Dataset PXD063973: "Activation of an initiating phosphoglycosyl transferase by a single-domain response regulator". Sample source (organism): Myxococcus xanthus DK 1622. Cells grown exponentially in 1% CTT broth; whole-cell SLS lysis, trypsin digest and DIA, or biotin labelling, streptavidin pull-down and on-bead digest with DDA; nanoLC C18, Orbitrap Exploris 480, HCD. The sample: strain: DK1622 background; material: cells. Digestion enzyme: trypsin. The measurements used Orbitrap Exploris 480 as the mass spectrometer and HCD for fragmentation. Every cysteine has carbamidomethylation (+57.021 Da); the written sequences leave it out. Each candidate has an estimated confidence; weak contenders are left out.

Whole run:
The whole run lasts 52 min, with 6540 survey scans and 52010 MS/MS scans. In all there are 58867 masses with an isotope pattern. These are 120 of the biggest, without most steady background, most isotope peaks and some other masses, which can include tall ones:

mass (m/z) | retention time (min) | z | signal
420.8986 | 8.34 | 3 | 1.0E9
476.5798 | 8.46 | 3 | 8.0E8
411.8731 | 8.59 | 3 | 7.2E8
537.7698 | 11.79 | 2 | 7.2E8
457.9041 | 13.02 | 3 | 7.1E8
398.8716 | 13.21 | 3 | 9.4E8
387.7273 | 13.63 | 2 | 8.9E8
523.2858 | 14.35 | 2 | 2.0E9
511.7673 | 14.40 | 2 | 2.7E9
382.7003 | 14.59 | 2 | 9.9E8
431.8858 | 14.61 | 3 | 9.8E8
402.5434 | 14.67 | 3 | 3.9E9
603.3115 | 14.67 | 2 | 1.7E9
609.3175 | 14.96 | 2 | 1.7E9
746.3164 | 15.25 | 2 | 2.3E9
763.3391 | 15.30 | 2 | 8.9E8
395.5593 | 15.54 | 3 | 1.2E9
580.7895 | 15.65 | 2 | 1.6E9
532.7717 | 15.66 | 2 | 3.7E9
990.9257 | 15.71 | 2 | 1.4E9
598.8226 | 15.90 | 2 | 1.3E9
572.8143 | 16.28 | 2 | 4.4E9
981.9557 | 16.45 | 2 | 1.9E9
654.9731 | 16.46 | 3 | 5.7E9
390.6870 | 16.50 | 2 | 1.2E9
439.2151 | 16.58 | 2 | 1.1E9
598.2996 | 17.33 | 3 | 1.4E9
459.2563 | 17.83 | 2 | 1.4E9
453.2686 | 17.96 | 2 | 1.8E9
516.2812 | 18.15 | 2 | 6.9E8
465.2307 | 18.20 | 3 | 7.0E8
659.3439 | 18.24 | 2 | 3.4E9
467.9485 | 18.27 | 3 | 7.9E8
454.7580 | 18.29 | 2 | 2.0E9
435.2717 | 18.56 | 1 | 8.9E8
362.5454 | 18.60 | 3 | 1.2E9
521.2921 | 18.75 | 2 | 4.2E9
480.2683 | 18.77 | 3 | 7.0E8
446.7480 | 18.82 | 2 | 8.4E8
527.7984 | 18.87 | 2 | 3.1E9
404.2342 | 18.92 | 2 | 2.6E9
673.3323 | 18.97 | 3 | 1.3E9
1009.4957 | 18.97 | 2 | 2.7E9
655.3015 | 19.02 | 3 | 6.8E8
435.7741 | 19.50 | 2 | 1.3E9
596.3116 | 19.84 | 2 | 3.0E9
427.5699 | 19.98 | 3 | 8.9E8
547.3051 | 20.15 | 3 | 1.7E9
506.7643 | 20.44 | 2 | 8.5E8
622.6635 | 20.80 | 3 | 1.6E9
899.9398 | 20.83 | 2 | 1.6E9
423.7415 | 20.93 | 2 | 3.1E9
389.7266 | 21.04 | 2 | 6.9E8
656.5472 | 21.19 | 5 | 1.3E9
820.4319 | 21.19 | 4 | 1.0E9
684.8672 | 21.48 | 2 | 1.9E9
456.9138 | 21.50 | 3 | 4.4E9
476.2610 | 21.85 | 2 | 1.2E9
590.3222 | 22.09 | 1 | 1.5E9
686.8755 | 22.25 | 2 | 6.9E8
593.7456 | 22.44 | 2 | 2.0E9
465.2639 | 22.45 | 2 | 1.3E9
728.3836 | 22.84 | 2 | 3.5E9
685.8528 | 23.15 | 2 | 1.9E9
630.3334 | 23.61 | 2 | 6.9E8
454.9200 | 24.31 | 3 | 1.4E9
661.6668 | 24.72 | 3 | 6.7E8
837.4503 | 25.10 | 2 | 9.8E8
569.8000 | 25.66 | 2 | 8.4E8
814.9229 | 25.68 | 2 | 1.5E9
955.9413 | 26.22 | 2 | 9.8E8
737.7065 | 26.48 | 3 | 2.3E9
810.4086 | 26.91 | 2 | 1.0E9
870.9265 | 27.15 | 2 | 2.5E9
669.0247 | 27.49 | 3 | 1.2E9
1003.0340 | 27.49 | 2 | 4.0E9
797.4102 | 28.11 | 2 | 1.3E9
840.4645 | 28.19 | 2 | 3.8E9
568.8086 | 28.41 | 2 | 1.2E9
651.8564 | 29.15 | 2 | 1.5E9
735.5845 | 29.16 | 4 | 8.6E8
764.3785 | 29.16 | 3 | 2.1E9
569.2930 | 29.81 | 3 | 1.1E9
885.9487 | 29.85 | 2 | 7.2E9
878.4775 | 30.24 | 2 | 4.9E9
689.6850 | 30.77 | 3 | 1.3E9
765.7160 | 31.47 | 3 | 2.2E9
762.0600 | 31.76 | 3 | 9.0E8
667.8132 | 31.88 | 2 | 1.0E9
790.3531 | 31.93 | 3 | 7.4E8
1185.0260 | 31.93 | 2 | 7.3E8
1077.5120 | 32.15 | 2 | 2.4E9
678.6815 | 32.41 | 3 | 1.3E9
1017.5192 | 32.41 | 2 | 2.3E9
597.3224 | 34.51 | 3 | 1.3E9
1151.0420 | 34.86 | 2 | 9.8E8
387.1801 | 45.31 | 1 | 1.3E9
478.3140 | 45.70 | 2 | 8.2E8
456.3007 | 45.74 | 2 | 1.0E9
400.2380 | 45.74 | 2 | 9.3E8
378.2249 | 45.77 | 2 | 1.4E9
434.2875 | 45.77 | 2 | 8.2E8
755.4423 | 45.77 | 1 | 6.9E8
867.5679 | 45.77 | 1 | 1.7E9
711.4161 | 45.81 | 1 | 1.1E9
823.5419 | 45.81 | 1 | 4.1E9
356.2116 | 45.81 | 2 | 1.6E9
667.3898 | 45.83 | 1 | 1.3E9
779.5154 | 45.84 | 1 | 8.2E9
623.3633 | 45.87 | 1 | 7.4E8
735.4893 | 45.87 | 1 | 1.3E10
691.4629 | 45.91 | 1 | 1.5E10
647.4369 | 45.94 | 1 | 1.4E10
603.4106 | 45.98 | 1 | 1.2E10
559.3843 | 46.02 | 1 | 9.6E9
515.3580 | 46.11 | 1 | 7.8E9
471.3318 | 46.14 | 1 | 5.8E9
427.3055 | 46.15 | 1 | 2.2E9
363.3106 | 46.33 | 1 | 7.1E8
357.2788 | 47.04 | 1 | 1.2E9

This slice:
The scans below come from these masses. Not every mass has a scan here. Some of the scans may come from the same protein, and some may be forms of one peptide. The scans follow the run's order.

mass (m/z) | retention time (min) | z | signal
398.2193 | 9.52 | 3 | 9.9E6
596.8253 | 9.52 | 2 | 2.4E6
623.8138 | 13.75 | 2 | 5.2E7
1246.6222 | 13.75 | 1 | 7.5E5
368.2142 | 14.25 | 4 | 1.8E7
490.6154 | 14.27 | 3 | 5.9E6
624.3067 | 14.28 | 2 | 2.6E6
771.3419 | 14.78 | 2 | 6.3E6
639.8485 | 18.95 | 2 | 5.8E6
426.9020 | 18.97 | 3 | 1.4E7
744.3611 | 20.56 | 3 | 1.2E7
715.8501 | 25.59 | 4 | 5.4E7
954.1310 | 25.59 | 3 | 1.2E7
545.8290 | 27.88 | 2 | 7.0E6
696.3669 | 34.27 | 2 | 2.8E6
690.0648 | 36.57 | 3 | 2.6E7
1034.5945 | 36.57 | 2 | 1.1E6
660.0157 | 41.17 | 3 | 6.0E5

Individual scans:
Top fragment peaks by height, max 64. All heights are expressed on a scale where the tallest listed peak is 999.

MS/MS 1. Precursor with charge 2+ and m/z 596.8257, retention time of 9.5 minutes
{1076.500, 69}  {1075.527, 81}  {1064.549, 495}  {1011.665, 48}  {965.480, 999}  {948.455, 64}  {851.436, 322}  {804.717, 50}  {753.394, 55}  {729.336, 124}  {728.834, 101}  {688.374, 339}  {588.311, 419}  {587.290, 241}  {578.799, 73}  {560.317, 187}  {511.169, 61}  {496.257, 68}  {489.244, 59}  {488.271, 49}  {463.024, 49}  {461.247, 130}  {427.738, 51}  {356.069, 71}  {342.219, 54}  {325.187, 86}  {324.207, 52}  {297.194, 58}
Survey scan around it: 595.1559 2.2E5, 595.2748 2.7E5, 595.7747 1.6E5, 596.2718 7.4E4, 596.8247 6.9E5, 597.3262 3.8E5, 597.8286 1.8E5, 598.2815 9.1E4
Peak assignments: 324.207 = b3-H2O, 325.187 = b3-NH3, 461.247 = y4, 560.317 = y5, 588.311 = parent-NH3²⁺, 688.374 = y6, 851.436 = y7, 948.455 = y8-NH3, 965.480 = y8, 1064.549 = y9
Assignment: KVNYQVTNAR
How sure: 0.99
Close rivals: none in contention
Source protein: DNA-directed RNA polymerase subunit alpha (rpoA, Q1D748)

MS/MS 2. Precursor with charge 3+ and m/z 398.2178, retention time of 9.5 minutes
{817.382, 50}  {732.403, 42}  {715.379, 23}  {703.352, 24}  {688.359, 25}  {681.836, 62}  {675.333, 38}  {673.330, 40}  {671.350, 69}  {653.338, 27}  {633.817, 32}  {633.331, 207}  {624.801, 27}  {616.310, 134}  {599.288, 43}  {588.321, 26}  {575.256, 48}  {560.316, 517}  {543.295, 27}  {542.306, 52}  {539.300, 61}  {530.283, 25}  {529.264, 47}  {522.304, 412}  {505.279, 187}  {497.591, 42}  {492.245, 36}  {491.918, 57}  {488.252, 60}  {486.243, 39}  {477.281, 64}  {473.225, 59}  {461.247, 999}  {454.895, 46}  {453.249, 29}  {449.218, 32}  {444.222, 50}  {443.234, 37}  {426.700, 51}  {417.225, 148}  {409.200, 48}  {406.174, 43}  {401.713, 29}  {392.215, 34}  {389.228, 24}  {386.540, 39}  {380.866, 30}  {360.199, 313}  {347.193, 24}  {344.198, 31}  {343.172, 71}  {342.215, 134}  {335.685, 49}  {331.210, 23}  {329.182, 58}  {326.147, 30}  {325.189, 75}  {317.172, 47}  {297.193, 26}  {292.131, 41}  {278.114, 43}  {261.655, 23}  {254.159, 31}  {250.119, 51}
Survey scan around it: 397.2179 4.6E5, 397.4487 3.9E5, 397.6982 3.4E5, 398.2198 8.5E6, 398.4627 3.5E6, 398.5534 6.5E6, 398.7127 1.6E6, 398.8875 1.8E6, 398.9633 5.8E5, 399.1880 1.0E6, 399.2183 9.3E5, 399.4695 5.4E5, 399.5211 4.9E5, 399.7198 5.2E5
Peak assignments: 250.119 = NY-CO internal, 278.114 = NY internal, 292.131 = YQ internal, 317.172 = b5²⁺, 325.189 = b3-NH3, 329.182 = QVT internal, 335.685 = y6-H2O²⁺, 342.215 = b3, 343.172 = y3-NH3, 360.199 = y3, 392.215 = parent-H2O³⁺, 406.174 = NYQ internal, 417.225 = b7²⁺, 443.234 = y4-H2O, 444.222 = y4-NH3, 461.247 = y4, 477.281 = a4, 488.252 = b4-NH3, 492.245 = YQVT internal, 505.279 = b4, 542.306 = y5-H2O, 543.295 = y5-NH3, 560.316 = y5, 616.310 = b5-NH3, 633.331 = b5, 671.350 = y6-NH3, 715.379 = b6-NH3, 732.403 = b6
Assignment: KVNYQVTNAR
How sure: 0.99
Close rivals: none in contention
Source protein: DNA-directed RNA polymerase subunit alpha (rpoA, Q1D748)

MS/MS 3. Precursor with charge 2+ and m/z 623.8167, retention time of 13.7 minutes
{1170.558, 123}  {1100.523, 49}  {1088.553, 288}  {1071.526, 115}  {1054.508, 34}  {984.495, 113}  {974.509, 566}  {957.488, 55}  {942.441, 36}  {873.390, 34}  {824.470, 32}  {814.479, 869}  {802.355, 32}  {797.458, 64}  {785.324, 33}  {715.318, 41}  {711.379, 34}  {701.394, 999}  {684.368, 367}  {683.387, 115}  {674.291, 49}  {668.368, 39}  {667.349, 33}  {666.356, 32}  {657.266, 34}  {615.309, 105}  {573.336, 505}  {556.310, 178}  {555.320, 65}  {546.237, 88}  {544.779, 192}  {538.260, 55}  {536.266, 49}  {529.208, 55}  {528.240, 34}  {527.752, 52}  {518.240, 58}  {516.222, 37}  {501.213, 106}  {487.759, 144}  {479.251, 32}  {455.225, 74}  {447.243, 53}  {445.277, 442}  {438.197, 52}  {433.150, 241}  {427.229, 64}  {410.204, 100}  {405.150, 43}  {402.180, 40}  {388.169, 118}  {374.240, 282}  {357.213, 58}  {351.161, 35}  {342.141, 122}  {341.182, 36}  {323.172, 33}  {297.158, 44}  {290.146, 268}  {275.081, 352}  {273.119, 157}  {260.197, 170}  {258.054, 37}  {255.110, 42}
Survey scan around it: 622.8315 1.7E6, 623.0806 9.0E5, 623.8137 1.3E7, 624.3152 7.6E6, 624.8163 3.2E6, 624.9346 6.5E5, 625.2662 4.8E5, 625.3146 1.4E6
Peak assignments: 255.110 = b3-H2O, 260.197 = y2, 273.119 = b3, 275.081 = NC internal, 357.213 = y3-NH3, 374.240 = y3, 402.180 = CLQ internal, 427.229 = QANI internal, 433.150 = b4, 445.277 = y4, 487.759 = y8²⁺, 516.222 = NCLQ internal, 518.240 = a5, 529.208 = b5-NH3, 536.266 = y9-NH3²⁺, 544.779 = y9²⁺, 546.237 = b5, 556.310 = y5-NH3, 573.336 = y5, 657.266 = b6-NH3, 674.291 = b6, 684.368 = y6-NH3, 701.394 = y6, 785.324 = b7-NH3, 797.458 = y7-NH3, 802.355 = b7, 814.479 = y7, 873.390 = b8, 957.488 = y8-NH3, 974.509 = y8, 1071.526 = y9-NH3, 1088.553 = y9, 1100.523 = b10
Assignment: SANCLQQANIK
How sure: 0.99
Close rivals: none in contention
Source protein: DNA-directed RNA polymerase subunit alpha (rpoA, Q1D748)

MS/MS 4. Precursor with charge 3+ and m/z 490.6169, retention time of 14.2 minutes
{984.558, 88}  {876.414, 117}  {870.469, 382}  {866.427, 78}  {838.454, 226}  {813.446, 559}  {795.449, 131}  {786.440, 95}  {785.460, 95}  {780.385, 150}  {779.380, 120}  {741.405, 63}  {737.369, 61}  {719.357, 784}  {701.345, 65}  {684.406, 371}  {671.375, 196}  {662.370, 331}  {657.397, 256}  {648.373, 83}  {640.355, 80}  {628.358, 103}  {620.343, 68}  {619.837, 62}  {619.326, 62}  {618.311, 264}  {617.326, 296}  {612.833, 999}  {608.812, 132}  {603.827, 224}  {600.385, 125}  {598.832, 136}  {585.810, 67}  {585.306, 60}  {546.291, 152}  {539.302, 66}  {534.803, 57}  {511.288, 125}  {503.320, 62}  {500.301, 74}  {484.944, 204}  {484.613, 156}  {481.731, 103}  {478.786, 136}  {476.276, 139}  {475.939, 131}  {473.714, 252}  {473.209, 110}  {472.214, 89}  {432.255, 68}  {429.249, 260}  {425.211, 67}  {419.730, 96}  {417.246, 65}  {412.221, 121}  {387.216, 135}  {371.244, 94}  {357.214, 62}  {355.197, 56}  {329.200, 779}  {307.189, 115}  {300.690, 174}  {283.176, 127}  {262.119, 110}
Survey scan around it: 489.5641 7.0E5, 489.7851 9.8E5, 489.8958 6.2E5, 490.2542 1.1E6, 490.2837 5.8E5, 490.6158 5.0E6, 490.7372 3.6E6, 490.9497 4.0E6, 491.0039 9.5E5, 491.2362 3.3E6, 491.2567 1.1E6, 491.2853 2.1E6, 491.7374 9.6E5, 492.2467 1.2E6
Peak assignments: 283.176 = GPK internal, 300.690 = y5²⁺, 307.189 = b5²⁺, 329.200 = y6²⁺, 355.197 = PKE internal, 357.214 = y3-H2O, 371.244 = b3, 412.221 = EGPK internal, 429.249 = y8²⁺, 484.613 = parent-H2O³⁺, 484.944 = parent-NH3³⁺, 503.320 = y4, 539.302 = b10-H2O²⁺, 603.827 = b11-H2O²⁺, 612.833 = b11²⁺, 619.837 = y11-NH3²⁺, 620.343 = y11-NH3²⁺+i, 628.358 = y11²⁺, 657.397 = y6, 662.370 = b12²⁺, 684.406 = b6, 786.440 = y7, 795.449 = b7-H2O, 813.446 = b7, 870.469 = b8
Assignment: TLRIEAEGPKEVK
How sure: 0.99
Close rivals: none in contention
Source protein: DNA-directed RNA polymerase subunit alpha (rpoA, Q1D748)
Looks chimeric with: RMVINMGPSHPATHGTVR/4 at m/z 491.00, with 387.216 = b3, 432.255 = y4, 500.301 = b4, 741.405 = y7, 838.454 = y8

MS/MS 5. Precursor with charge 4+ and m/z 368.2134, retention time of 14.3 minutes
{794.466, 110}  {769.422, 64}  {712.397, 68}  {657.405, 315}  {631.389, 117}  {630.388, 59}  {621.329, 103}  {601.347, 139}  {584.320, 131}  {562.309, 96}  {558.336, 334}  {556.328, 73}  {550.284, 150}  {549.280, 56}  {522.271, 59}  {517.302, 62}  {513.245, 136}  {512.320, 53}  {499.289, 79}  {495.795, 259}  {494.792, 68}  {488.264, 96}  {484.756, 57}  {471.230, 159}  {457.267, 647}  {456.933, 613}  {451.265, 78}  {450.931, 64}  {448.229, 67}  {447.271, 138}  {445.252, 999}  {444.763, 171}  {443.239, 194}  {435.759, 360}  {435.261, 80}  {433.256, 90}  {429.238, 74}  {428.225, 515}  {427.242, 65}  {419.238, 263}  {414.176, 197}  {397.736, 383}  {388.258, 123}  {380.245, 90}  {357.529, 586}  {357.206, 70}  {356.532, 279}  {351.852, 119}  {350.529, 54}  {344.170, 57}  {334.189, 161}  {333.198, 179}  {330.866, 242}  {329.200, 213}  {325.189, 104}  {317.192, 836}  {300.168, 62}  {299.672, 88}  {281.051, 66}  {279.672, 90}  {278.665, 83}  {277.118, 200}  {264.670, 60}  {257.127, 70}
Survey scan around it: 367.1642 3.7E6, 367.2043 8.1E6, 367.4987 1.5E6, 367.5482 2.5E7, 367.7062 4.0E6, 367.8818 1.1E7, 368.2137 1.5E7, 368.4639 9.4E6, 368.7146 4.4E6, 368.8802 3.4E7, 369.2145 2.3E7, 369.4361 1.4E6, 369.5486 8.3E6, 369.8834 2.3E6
Peak assignments: 329.200 = y6²⁺, 334.189 = b6-NH3²⁺, 419.238 = y11³⁺, 429.238 = y8²⁺, 456.933 = y12³⁺, 457.267 = y12³⁺+i, 484.756 = y9-H2O²⁺
Assignment: TLRIEAEGPKEVK
How sure: 0.90
Close rivals: none in contention
Source protein: DNA-directed RNA polymerase subunit alpha (rpoA, Q1D748)
Looks chimeric with: NPVHVLQAAR/3 at m/z 368.88, with 317.192 = y3, 445.252 = y4, 448.229 = b4, 558.336 = y5, 657.405 = y6, 794.466 = y7

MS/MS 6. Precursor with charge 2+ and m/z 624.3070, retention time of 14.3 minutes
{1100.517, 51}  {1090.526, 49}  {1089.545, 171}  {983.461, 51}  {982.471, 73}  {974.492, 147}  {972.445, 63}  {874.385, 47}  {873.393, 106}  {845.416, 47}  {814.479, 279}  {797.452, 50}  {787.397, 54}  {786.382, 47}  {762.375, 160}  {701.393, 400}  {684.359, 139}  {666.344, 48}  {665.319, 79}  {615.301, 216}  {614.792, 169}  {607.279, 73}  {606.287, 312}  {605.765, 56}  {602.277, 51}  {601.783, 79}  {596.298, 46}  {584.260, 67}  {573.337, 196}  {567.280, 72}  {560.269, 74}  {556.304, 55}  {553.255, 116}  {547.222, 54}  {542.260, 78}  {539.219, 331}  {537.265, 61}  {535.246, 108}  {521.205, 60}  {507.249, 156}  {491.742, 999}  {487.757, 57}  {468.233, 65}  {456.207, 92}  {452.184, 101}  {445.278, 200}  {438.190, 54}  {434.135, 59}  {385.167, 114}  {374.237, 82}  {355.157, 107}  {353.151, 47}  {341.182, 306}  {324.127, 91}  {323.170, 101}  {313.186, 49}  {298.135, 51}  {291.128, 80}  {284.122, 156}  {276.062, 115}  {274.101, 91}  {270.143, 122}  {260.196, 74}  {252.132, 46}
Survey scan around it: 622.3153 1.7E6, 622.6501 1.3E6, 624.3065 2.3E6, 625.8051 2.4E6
Compared with scan 3, the neutral mass is about 0.98 Da heavier. Recurring here: that scan's y2, y3, y4, y5, y6, y7, y8 and y8²⁺. Shifted by that mass: scan 3's b3 to 274.101, b4 to 434.135, b5 to 547.222, b8 to 874.385, y9 to 1089.545.
Peak assignments: 260.196 = y2, 274.101 = b3, 374.237 = y3, 434.135 = b4, 445.278 = y4, 487.757 = y8²⁺, 547.222 = b5, 556.304 = y5-NH3, 573.337 = y5, 615.301 = parent-H2O²⁺, 684.359 = y6-NH3, 701.393 = y6, 797.452 = y7-NH3, 814.479 = y7, 874.385 = b8, 974.492 = y8, 1089.545 = y9
Assignment: SAN(+0.98)CLQQANIK
How sure: 0.99
Close rivals: none in contention
Source protein: DNA-directed RNA polymerase subunit alpha (rpoA, Q1D748)

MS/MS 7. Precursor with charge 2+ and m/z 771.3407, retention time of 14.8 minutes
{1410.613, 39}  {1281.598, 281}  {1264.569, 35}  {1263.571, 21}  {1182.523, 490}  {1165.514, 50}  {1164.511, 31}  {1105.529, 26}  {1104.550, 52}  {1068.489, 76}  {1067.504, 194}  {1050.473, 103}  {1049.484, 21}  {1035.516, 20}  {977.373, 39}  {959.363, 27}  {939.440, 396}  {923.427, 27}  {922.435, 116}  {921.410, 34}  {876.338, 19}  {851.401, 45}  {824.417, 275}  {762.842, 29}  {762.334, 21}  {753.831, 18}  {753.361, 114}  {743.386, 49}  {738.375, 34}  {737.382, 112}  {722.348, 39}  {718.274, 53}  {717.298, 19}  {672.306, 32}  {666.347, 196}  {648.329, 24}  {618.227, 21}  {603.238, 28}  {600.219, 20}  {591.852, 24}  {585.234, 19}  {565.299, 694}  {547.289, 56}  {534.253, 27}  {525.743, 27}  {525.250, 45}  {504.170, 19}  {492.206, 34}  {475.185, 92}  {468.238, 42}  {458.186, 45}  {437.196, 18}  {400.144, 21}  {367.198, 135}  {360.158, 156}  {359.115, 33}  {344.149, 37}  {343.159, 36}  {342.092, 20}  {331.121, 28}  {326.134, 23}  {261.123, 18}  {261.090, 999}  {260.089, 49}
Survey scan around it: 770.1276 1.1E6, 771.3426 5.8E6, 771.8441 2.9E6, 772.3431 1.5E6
Peak assignments: 261.090 = b2, 343.159 = VDQ internal, 360.158 = b3, 367.198 = y3, 458.186 = VDQD internal, 468.238 = y4, 475.185 = b4, 525.250 = y10-H2O²⁺, 525.743 = y10-NH3²⁺, 534.253 = y10²⁺, 547.289 = y5-H2O, 565.299 = y5, 585.234 = b5-H2O, 603.238 = b5, 648.329 = y6-H2O, 666.347 = y6, 718.274 = b6, 737.382 = y7, 762.334 = parent-H2O²⁺, 762.842 = parent-NH3²⁺, 824.417 = y8, 876.338 = b8, 939.440 = y9, 959.363 = b9-H2O, 977.373 = b9, 1049.484 = y10-H2O, 1050.473 = y10-NH3, 1067.504 = y10, 1164.511 = y11-H2O, 1165.514 = y11-NH3, 1182.523 = y11, 1263.571 = y12-H2O, 1264.569 = y12-NH3, 1281.598 = y12, 1410.613 = y13
Assignment: MEVDQDSATPTYGK
How sure: 0.99
Close rivals: none in contention
Source protein: DNA-directed RNA polymerase subunit alpha (rpoA, Q1D748)

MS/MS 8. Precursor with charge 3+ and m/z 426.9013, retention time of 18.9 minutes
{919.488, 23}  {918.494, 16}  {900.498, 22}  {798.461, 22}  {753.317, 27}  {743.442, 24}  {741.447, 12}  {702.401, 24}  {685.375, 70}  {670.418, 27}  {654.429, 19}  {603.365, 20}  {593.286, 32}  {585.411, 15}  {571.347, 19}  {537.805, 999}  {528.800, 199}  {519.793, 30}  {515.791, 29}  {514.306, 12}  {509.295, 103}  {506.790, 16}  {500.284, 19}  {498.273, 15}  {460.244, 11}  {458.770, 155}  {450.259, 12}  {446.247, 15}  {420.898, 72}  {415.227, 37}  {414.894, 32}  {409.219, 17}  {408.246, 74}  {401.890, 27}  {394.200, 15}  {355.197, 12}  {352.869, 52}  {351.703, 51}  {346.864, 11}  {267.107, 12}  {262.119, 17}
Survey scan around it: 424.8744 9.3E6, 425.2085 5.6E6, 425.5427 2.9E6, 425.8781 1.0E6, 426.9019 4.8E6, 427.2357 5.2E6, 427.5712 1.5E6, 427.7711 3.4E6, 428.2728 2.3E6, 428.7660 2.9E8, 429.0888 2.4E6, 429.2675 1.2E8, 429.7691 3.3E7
Peak assignments: 262.119 = b3, 351.703 = y6²⁺, 408.246 = y7²⁺, 420.898 = parent-H2O³⁺, 450.259 = y8-NH3²⁺, 458.770 = y8²⁺, 500.284 = y9-H2O²⁺, 509.295 = y9²⁺, 514.306 = y4-NH3, 528.800 = y10-H2O²⁺, 537.805 = y10²⁺, 685.375 = y6-NH3, 702.401 = y6, 798.461 = y7-NH3
Assignment: GFGTTLGNSLRR
How sure: 0.90
Close rivals: none in contention
Source protein: DNA-directed RNA polymerase subunit alpha (rpoA, Q1D748)

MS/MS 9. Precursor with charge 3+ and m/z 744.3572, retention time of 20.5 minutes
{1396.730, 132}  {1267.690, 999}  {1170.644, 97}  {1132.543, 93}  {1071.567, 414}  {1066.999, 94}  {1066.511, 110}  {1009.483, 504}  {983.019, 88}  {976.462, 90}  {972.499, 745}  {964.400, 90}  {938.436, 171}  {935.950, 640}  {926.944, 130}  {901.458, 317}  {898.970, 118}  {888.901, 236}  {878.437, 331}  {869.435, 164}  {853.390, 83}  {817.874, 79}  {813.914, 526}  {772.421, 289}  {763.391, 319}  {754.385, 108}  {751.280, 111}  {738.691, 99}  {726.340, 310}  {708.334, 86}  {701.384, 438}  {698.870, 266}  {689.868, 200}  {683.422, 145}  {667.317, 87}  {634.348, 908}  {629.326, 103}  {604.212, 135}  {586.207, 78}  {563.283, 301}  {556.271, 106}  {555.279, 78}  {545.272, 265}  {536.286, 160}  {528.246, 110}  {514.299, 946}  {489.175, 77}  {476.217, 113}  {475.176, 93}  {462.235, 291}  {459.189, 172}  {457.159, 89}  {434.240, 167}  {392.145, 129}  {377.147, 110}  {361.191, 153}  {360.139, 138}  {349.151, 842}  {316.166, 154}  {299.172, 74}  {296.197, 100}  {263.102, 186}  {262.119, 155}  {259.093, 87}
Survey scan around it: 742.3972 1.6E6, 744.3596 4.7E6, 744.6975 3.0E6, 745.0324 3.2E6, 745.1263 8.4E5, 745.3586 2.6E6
Peak assignments: 259.093 = EE internal, 262.119 = NF internal, 263.102 = FD internal, 296.197 = PVV internal, 360.139 = ETE internal, 361.191 = b3, 377.147 = NFD internal, 392.145 = FDE internal, 459.189 = b4-NH3, 476.217 = b4, 536.286 = y10²⁺, 555.279 = PKEEA internal, 634.348 = y12²⁺, 689.868 = y13-H2O²⁺, 698.870 = y13²⁺, 701.384 = y6, 738.691 = parent-NH3³⁺, 754.385 = y14-H2O²⁺, 763.391 = y14²⁺, 772.421 = y7, 813.914 = y15²⁺, 901.458 = y8, 926.944 = y17-H2O²⁺, 935.950 = y17²⁺, 972.499 = y9, 1009.483 = y18²⁺, 1066.511 = y19²⁺, 1071.567 = y10, 1170.644 = y11, 1267.690 = y12, 1396.730 = y13
Assignment: VNFDETEEPVVAEAPKEEAK
How sure: 0.90
Close rivals: none in contention
Source protein: DNA-directed RNA polymerase subunit alpha (rpoA, Q1D748)

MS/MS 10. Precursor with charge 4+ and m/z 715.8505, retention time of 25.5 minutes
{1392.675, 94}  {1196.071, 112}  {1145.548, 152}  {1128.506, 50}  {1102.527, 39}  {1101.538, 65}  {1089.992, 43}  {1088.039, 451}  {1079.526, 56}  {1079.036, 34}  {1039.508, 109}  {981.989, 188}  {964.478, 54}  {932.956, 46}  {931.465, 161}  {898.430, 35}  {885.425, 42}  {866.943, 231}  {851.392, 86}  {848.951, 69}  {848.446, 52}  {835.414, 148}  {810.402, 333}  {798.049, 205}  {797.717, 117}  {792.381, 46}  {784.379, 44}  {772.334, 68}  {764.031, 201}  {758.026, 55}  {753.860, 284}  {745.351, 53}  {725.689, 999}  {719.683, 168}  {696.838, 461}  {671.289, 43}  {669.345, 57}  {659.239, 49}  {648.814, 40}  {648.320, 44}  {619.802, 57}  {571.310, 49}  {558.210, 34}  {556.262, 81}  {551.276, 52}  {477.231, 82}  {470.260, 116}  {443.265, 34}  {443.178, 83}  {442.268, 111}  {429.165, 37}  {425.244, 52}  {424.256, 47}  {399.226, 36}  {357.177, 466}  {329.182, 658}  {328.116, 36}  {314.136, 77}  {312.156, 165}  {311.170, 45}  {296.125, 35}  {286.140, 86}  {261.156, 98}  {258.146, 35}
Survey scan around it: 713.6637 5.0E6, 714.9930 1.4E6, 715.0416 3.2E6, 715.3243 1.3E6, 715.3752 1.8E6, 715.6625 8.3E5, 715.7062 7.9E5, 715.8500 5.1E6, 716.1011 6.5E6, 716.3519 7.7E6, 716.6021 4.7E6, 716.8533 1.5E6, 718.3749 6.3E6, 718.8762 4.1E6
Peak assignments: 261.156 = y3, 286.140 = GDI internal, 296.125 = TDP-H2O internal, 314.136 = TDP internal, 328.116 = DPD internal, 329.182 = a4, 357.177 = b4, 399.226 = GDII internal, 429.165 = TDPD internal, 442.268 = a5, 443.178 = PDTE internal, 470.260 = b5, 477.231 = y5, 551.276 = y10²⁺, 556.262 = PDTEI internal, 571.310 = b6, 619.802 = y11²⁺, 648.320 = y12²⁺, 669.345 = PDTEIL internal, 696.838 = y13²⁺, 725.689 = y20³⁺, 745.351 = y14-NH3²⁺, 753.860 = y14²⁺, 764.031 = y21³⁺, 797.717 = y22³⁺, 798.049 = y22³⁺+i, 810.402 = y15²⁺, 835.414 = y23³⁺, 851.392 = y8, 866.943 = y16²⁺, 931.465 = y17²⁺, 964.478 = y9, 981.989 = y18²⁺, 1039.508 = y19²⁺, 1079.036 = y20-H2O²⁺, 1079.526 = y20-NH3²⁺, 1088.039 = y20²⁺, 1101.538 = y10, 1128.506 = b11, 1145.548 = y21²⁺, 1196.071 = y22²⁺, 1392.675 = y13
Assignment: AGDIITDPDTEILNPGHHICTISEGGK
How sure: 0.99
Close rivals: none in contention
Source protein: DNA-directed RNA polymerase subunit alpha (rpoA, Q1D748)

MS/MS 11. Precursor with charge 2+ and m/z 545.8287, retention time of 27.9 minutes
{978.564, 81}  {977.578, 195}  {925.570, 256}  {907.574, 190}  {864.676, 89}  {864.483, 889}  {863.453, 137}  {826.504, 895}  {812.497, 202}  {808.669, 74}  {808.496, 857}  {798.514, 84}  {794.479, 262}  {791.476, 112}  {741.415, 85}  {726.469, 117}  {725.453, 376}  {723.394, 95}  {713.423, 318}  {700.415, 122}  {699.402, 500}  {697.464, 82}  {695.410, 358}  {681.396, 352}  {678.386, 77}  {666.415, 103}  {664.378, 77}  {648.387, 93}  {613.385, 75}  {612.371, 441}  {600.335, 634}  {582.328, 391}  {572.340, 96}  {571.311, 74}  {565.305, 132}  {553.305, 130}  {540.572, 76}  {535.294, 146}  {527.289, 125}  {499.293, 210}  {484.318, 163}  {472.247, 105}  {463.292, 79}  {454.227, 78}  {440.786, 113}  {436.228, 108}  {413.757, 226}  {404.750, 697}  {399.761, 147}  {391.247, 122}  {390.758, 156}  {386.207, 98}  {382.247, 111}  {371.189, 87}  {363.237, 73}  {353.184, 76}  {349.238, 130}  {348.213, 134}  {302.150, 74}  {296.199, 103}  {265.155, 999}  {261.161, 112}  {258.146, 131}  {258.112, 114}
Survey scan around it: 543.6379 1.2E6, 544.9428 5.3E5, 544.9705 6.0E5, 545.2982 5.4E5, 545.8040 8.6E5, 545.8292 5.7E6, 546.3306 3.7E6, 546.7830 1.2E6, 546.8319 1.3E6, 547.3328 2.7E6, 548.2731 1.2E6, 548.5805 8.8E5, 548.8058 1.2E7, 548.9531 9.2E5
Peak assignments: 258.146 = KE internal, 265.155 = y2, 363.237 = b6²⁺, 386.207 = KEQ internal, 404.750 = b7-H2O²⁺, 413.757 = b7²⁺, 463.292 = b8²⁺, 484.318 = b4, 612.371 = b5, 697.464 = a6, 725.453 = b6, 798.514 = a7, 808.496 = b7-H2O, 826.504 = b7, 864.483 = y7, 907.574 = b8-H2O, 925.570 = b8, 977.578 = y8
Assignment: IIKEQLTVF
How sure: 0.99
Close rivals: none in contention
Source protein: DNA-directed RNA polymerase subunit alpha (rpoA, Q1D748)

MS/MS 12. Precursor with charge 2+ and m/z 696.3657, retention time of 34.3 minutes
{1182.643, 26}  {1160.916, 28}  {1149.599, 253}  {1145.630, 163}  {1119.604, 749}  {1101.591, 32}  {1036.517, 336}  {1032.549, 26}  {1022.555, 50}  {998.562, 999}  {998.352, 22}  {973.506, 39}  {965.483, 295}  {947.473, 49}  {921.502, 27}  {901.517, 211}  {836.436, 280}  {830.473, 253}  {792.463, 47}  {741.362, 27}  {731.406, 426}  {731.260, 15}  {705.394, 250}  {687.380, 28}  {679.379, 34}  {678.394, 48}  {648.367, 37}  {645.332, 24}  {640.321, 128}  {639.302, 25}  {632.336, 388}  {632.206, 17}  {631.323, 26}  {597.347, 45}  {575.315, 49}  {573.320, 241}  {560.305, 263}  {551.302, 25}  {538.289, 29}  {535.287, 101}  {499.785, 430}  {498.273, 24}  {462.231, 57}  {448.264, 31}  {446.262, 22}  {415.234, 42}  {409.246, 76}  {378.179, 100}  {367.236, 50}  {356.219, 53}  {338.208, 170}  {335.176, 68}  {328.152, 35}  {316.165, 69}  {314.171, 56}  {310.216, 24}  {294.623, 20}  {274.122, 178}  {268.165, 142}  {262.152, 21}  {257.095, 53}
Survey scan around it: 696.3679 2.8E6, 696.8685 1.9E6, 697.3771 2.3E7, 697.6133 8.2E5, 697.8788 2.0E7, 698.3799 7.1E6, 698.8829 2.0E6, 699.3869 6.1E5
Peak assignments: 314.171 = LAE internal, 335.176 = y3, 338.208 = b3-H2O, 356.219 = b3, 409.246 = b4-H2O, 448.264 = y4, 535.287 = y5, 538.289 = b5-H2O, 575.315 = y11²⁺, 648.367 = y6, 687.380 = y7-H2O, 705.394 = y7, 836.436 = y8, 947.473 = y9-H2O, 965.483 = y9, 1036.517 = y10, 1149.599 = y11
Assignment: EILAEMGLSLGMK
How sure: 0.99
Close rivals: none in contention
Source protein: DNA-directed RNA polymerase subunit alpha (rpoA, Q1D748)

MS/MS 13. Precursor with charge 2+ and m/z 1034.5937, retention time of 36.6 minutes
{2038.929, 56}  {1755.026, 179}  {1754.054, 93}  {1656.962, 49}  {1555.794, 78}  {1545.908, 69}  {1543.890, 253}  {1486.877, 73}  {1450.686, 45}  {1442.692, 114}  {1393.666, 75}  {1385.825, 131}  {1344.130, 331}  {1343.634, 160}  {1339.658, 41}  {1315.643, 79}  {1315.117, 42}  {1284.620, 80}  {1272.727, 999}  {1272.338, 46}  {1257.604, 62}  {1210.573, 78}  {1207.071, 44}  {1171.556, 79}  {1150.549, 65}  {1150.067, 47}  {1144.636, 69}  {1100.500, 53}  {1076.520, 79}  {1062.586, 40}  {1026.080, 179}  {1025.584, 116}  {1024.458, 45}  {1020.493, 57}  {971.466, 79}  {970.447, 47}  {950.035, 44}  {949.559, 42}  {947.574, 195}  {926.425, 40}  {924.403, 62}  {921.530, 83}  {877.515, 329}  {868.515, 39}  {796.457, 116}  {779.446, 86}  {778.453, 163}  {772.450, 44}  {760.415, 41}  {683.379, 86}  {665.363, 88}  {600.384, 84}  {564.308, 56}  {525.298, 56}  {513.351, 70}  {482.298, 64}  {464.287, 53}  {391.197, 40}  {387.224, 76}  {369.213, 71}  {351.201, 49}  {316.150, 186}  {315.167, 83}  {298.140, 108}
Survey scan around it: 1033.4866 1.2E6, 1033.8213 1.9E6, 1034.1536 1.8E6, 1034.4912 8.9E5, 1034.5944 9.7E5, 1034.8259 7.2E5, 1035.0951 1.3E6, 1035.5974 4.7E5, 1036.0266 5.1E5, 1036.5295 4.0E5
Peak assignments: 298.140 = IDS-H2O internal, 315.167 = b4, 316.150 = IDS internal, 369.213 = PIGT internal, 482.298 = PIGTI internal, 513.351 = y4, 525.298 = b6, 564.308 = b7-H2O, 600.384 = y5, 665.363 = b8-H2O, 683.379 = b8, 772.450 = y14²⁺, 778.453 = b9-H2O, 796.457 = b9, 868.515 = y16-H2O²⁺, 877.515 = y16²⁺, 947.574 = y8, 949.559 = y18²⁺, 1025.584 = parent-H2O²⁺, 1026.080 = parent-NH3²⁺, 1062.586 = y9, 1272.727 = y11, 1385.825 = y12, 1486.877 = y13, 1543.890 = y14, 1656.962 = y15, 1754.054 = y16
Assignment: VAGSPIGTIPIDSLFSPIRK
How sure: 0.99
Close rivals: none in contention
Source protein: DNA-directed RNA polymerase subunit alpha (rpoA, Q1D748)
Looks chimeric with: VQTSVLSALAEGGFSVEGYR/2 at m/z 1035.52, with 971.466 = y9, 1100.500 = y10, 1284.620 = y12, 1442.692 = y14

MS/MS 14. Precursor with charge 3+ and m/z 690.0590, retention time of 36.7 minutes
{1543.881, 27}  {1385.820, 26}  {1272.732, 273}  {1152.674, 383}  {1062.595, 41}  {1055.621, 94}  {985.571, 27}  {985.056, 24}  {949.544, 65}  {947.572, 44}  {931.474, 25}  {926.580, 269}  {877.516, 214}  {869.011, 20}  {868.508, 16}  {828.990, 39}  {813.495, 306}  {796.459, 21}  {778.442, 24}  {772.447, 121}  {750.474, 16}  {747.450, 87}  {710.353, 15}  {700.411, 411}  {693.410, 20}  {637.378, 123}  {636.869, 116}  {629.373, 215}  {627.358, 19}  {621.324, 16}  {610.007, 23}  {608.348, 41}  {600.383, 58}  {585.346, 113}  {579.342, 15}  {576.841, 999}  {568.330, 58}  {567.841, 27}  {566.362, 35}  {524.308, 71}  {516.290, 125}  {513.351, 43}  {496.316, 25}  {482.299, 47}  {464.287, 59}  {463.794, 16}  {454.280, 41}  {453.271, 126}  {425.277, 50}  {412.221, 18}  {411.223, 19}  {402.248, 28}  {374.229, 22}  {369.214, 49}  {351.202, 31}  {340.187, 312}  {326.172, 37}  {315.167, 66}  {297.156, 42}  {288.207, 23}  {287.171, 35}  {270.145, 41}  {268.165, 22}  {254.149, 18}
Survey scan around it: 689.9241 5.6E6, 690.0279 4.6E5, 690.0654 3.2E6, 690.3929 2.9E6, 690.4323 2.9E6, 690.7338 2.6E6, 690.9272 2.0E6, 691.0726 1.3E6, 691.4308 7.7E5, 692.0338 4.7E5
Same neutral mass as scan 13, at another charge and at about the same time. Recurring here: that scan's y8, y9, y11, y12, y14, y14²⁺, y16²⁺ and y18²⁺.
Peak assignments: 268.165 = PIG internal, 287.171 = a4, 297.156 = b4-H2O, 315.167 = b4, 326.172 = PID internal, 369.214 = PIGT internal, 374.229 = y6²⁺, 412.221 = b5, 425.277 = TIPI internal, 454.280 = SPIR internal, 482.299 = PIGTI internal, 513.351 = y4, 579.342 = y10-H2O²⁺, 600.383 = y5, 636.869 = y11²⁺, 693.410 = y12²⁺, 747.450 = y6, 772.447 = y14²⁺, 778.442 = b9-H2O, 796.459 = b9, 828.990 = y15²⁺, 868.508 = y16-H2O²⁺, 869.011 = y16-NH3²⁺, 877.516 = y16²⁺, 947.572 = y8, 949.544 = y18²⁺, 985.056 = y19²⁺, 1062.595 = y9, 1272.732 = y11, 1385.820 = y12, 1543.881 = y14
Assignment: VAGSPIGTIPIDSLFSPIRK
How sure: 0.90
Close rivals: none in contention
Source protein: DNA-directed RNA polymerase subunit alpha (rpoA, Q1D748)

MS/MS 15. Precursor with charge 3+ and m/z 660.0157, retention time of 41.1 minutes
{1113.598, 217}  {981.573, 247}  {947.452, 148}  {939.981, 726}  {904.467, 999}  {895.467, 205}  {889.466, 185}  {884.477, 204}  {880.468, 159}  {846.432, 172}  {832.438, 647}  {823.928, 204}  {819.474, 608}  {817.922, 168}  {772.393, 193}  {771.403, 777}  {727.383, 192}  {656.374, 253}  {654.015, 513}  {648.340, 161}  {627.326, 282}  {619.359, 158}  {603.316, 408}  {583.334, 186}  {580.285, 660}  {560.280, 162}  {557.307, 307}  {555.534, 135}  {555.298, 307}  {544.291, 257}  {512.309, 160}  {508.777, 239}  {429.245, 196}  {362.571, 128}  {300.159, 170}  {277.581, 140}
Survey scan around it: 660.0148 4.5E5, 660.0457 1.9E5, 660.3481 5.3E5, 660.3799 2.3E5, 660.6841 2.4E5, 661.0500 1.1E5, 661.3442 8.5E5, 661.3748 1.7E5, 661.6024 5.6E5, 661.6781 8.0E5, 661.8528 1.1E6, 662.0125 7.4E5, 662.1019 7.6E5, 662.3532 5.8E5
Peak assignments: 603.316 = y17³⁺, 619.359 = y5, 648.340 = y11²⁺, 654.015 = parent-H2O³⁺, 727.383 = y13²⁺, 819.474 = y7, 823.928 = y15-NH3²⁺, 832.438 = y15²⁺, 895.467 = y17-H2O²⁺, 904.467 = y17²⁺, 939.981 = y18²⁺
Assignment: VAGSPIGTIPIDSLFSPIR + a calcium ion in place of two protons (+37.947 Da) (site open)
How sure: 0.40
Close rivals: none in contention
Source protein: DNA-directed RNA polymerase subunit alpha (rpoA, Q1D748), if the peptide is right

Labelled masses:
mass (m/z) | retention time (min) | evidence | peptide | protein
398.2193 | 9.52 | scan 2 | KVNYQVTNAR | rpoA
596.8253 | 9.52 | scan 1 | KVNYQVTNAR | rpoA
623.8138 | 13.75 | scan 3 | SANCLQQANIK | rpoA
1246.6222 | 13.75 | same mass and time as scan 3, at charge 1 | SANCLQQANIK | rpoA
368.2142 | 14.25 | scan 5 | TLRIEAEGPKEVK | rpoA
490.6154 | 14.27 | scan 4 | TLRIEAEGPKEVK | rpoA
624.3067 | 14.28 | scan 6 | SAN(+0.98)CLQQANIK | rpoA
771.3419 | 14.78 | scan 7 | MEVDQDSATPTYGK | rpoA
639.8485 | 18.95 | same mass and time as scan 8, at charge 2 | GFGTTLGNSLRR | rpoA
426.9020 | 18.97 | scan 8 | GFGTTLGNSLRR | rpoA
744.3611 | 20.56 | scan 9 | VNFDETEEPVVAEAPKEEAK | rpoA
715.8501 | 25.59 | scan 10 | AGDIITDPDTEILNPGHHICTISEGGK | rpoA
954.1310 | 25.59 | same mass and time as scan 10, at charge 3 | AGDIITDPDTEILNPGHHICTISEGGK | rpoA
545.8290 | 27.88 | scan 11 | IIKEQLTVF | rpoA
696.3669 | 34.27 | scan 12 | EILAEMGLSLGMK | rpoA
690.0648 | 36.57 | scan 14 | VAGSPIGTIPIDSLFSPIRK | rpoA
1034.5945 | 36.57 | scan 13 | VAGSPIGTIPIDSLFSPIRK | rpoA
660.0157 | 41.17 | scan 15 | VAGSPIGTIPIDSLFSPIR + a calcium ion in place of two protons (+37.947 Da) (site open) (only a guess) | rpoA, if the peptide is right

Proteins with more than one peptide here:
- Scans 1, 2, 3, 4, 5, 6, 7, 8, 9, 10, 11, 12, 13 and 14: 10 peptides of DNA-directed RNA polymerase subunit alpha (rpoA, Q1D748). These scans cover residues 19-32, 41-52, 106-145, 166-194, 226-254, 272-282 and 311-323 of its 340 residues. Scan 15 may belong here too.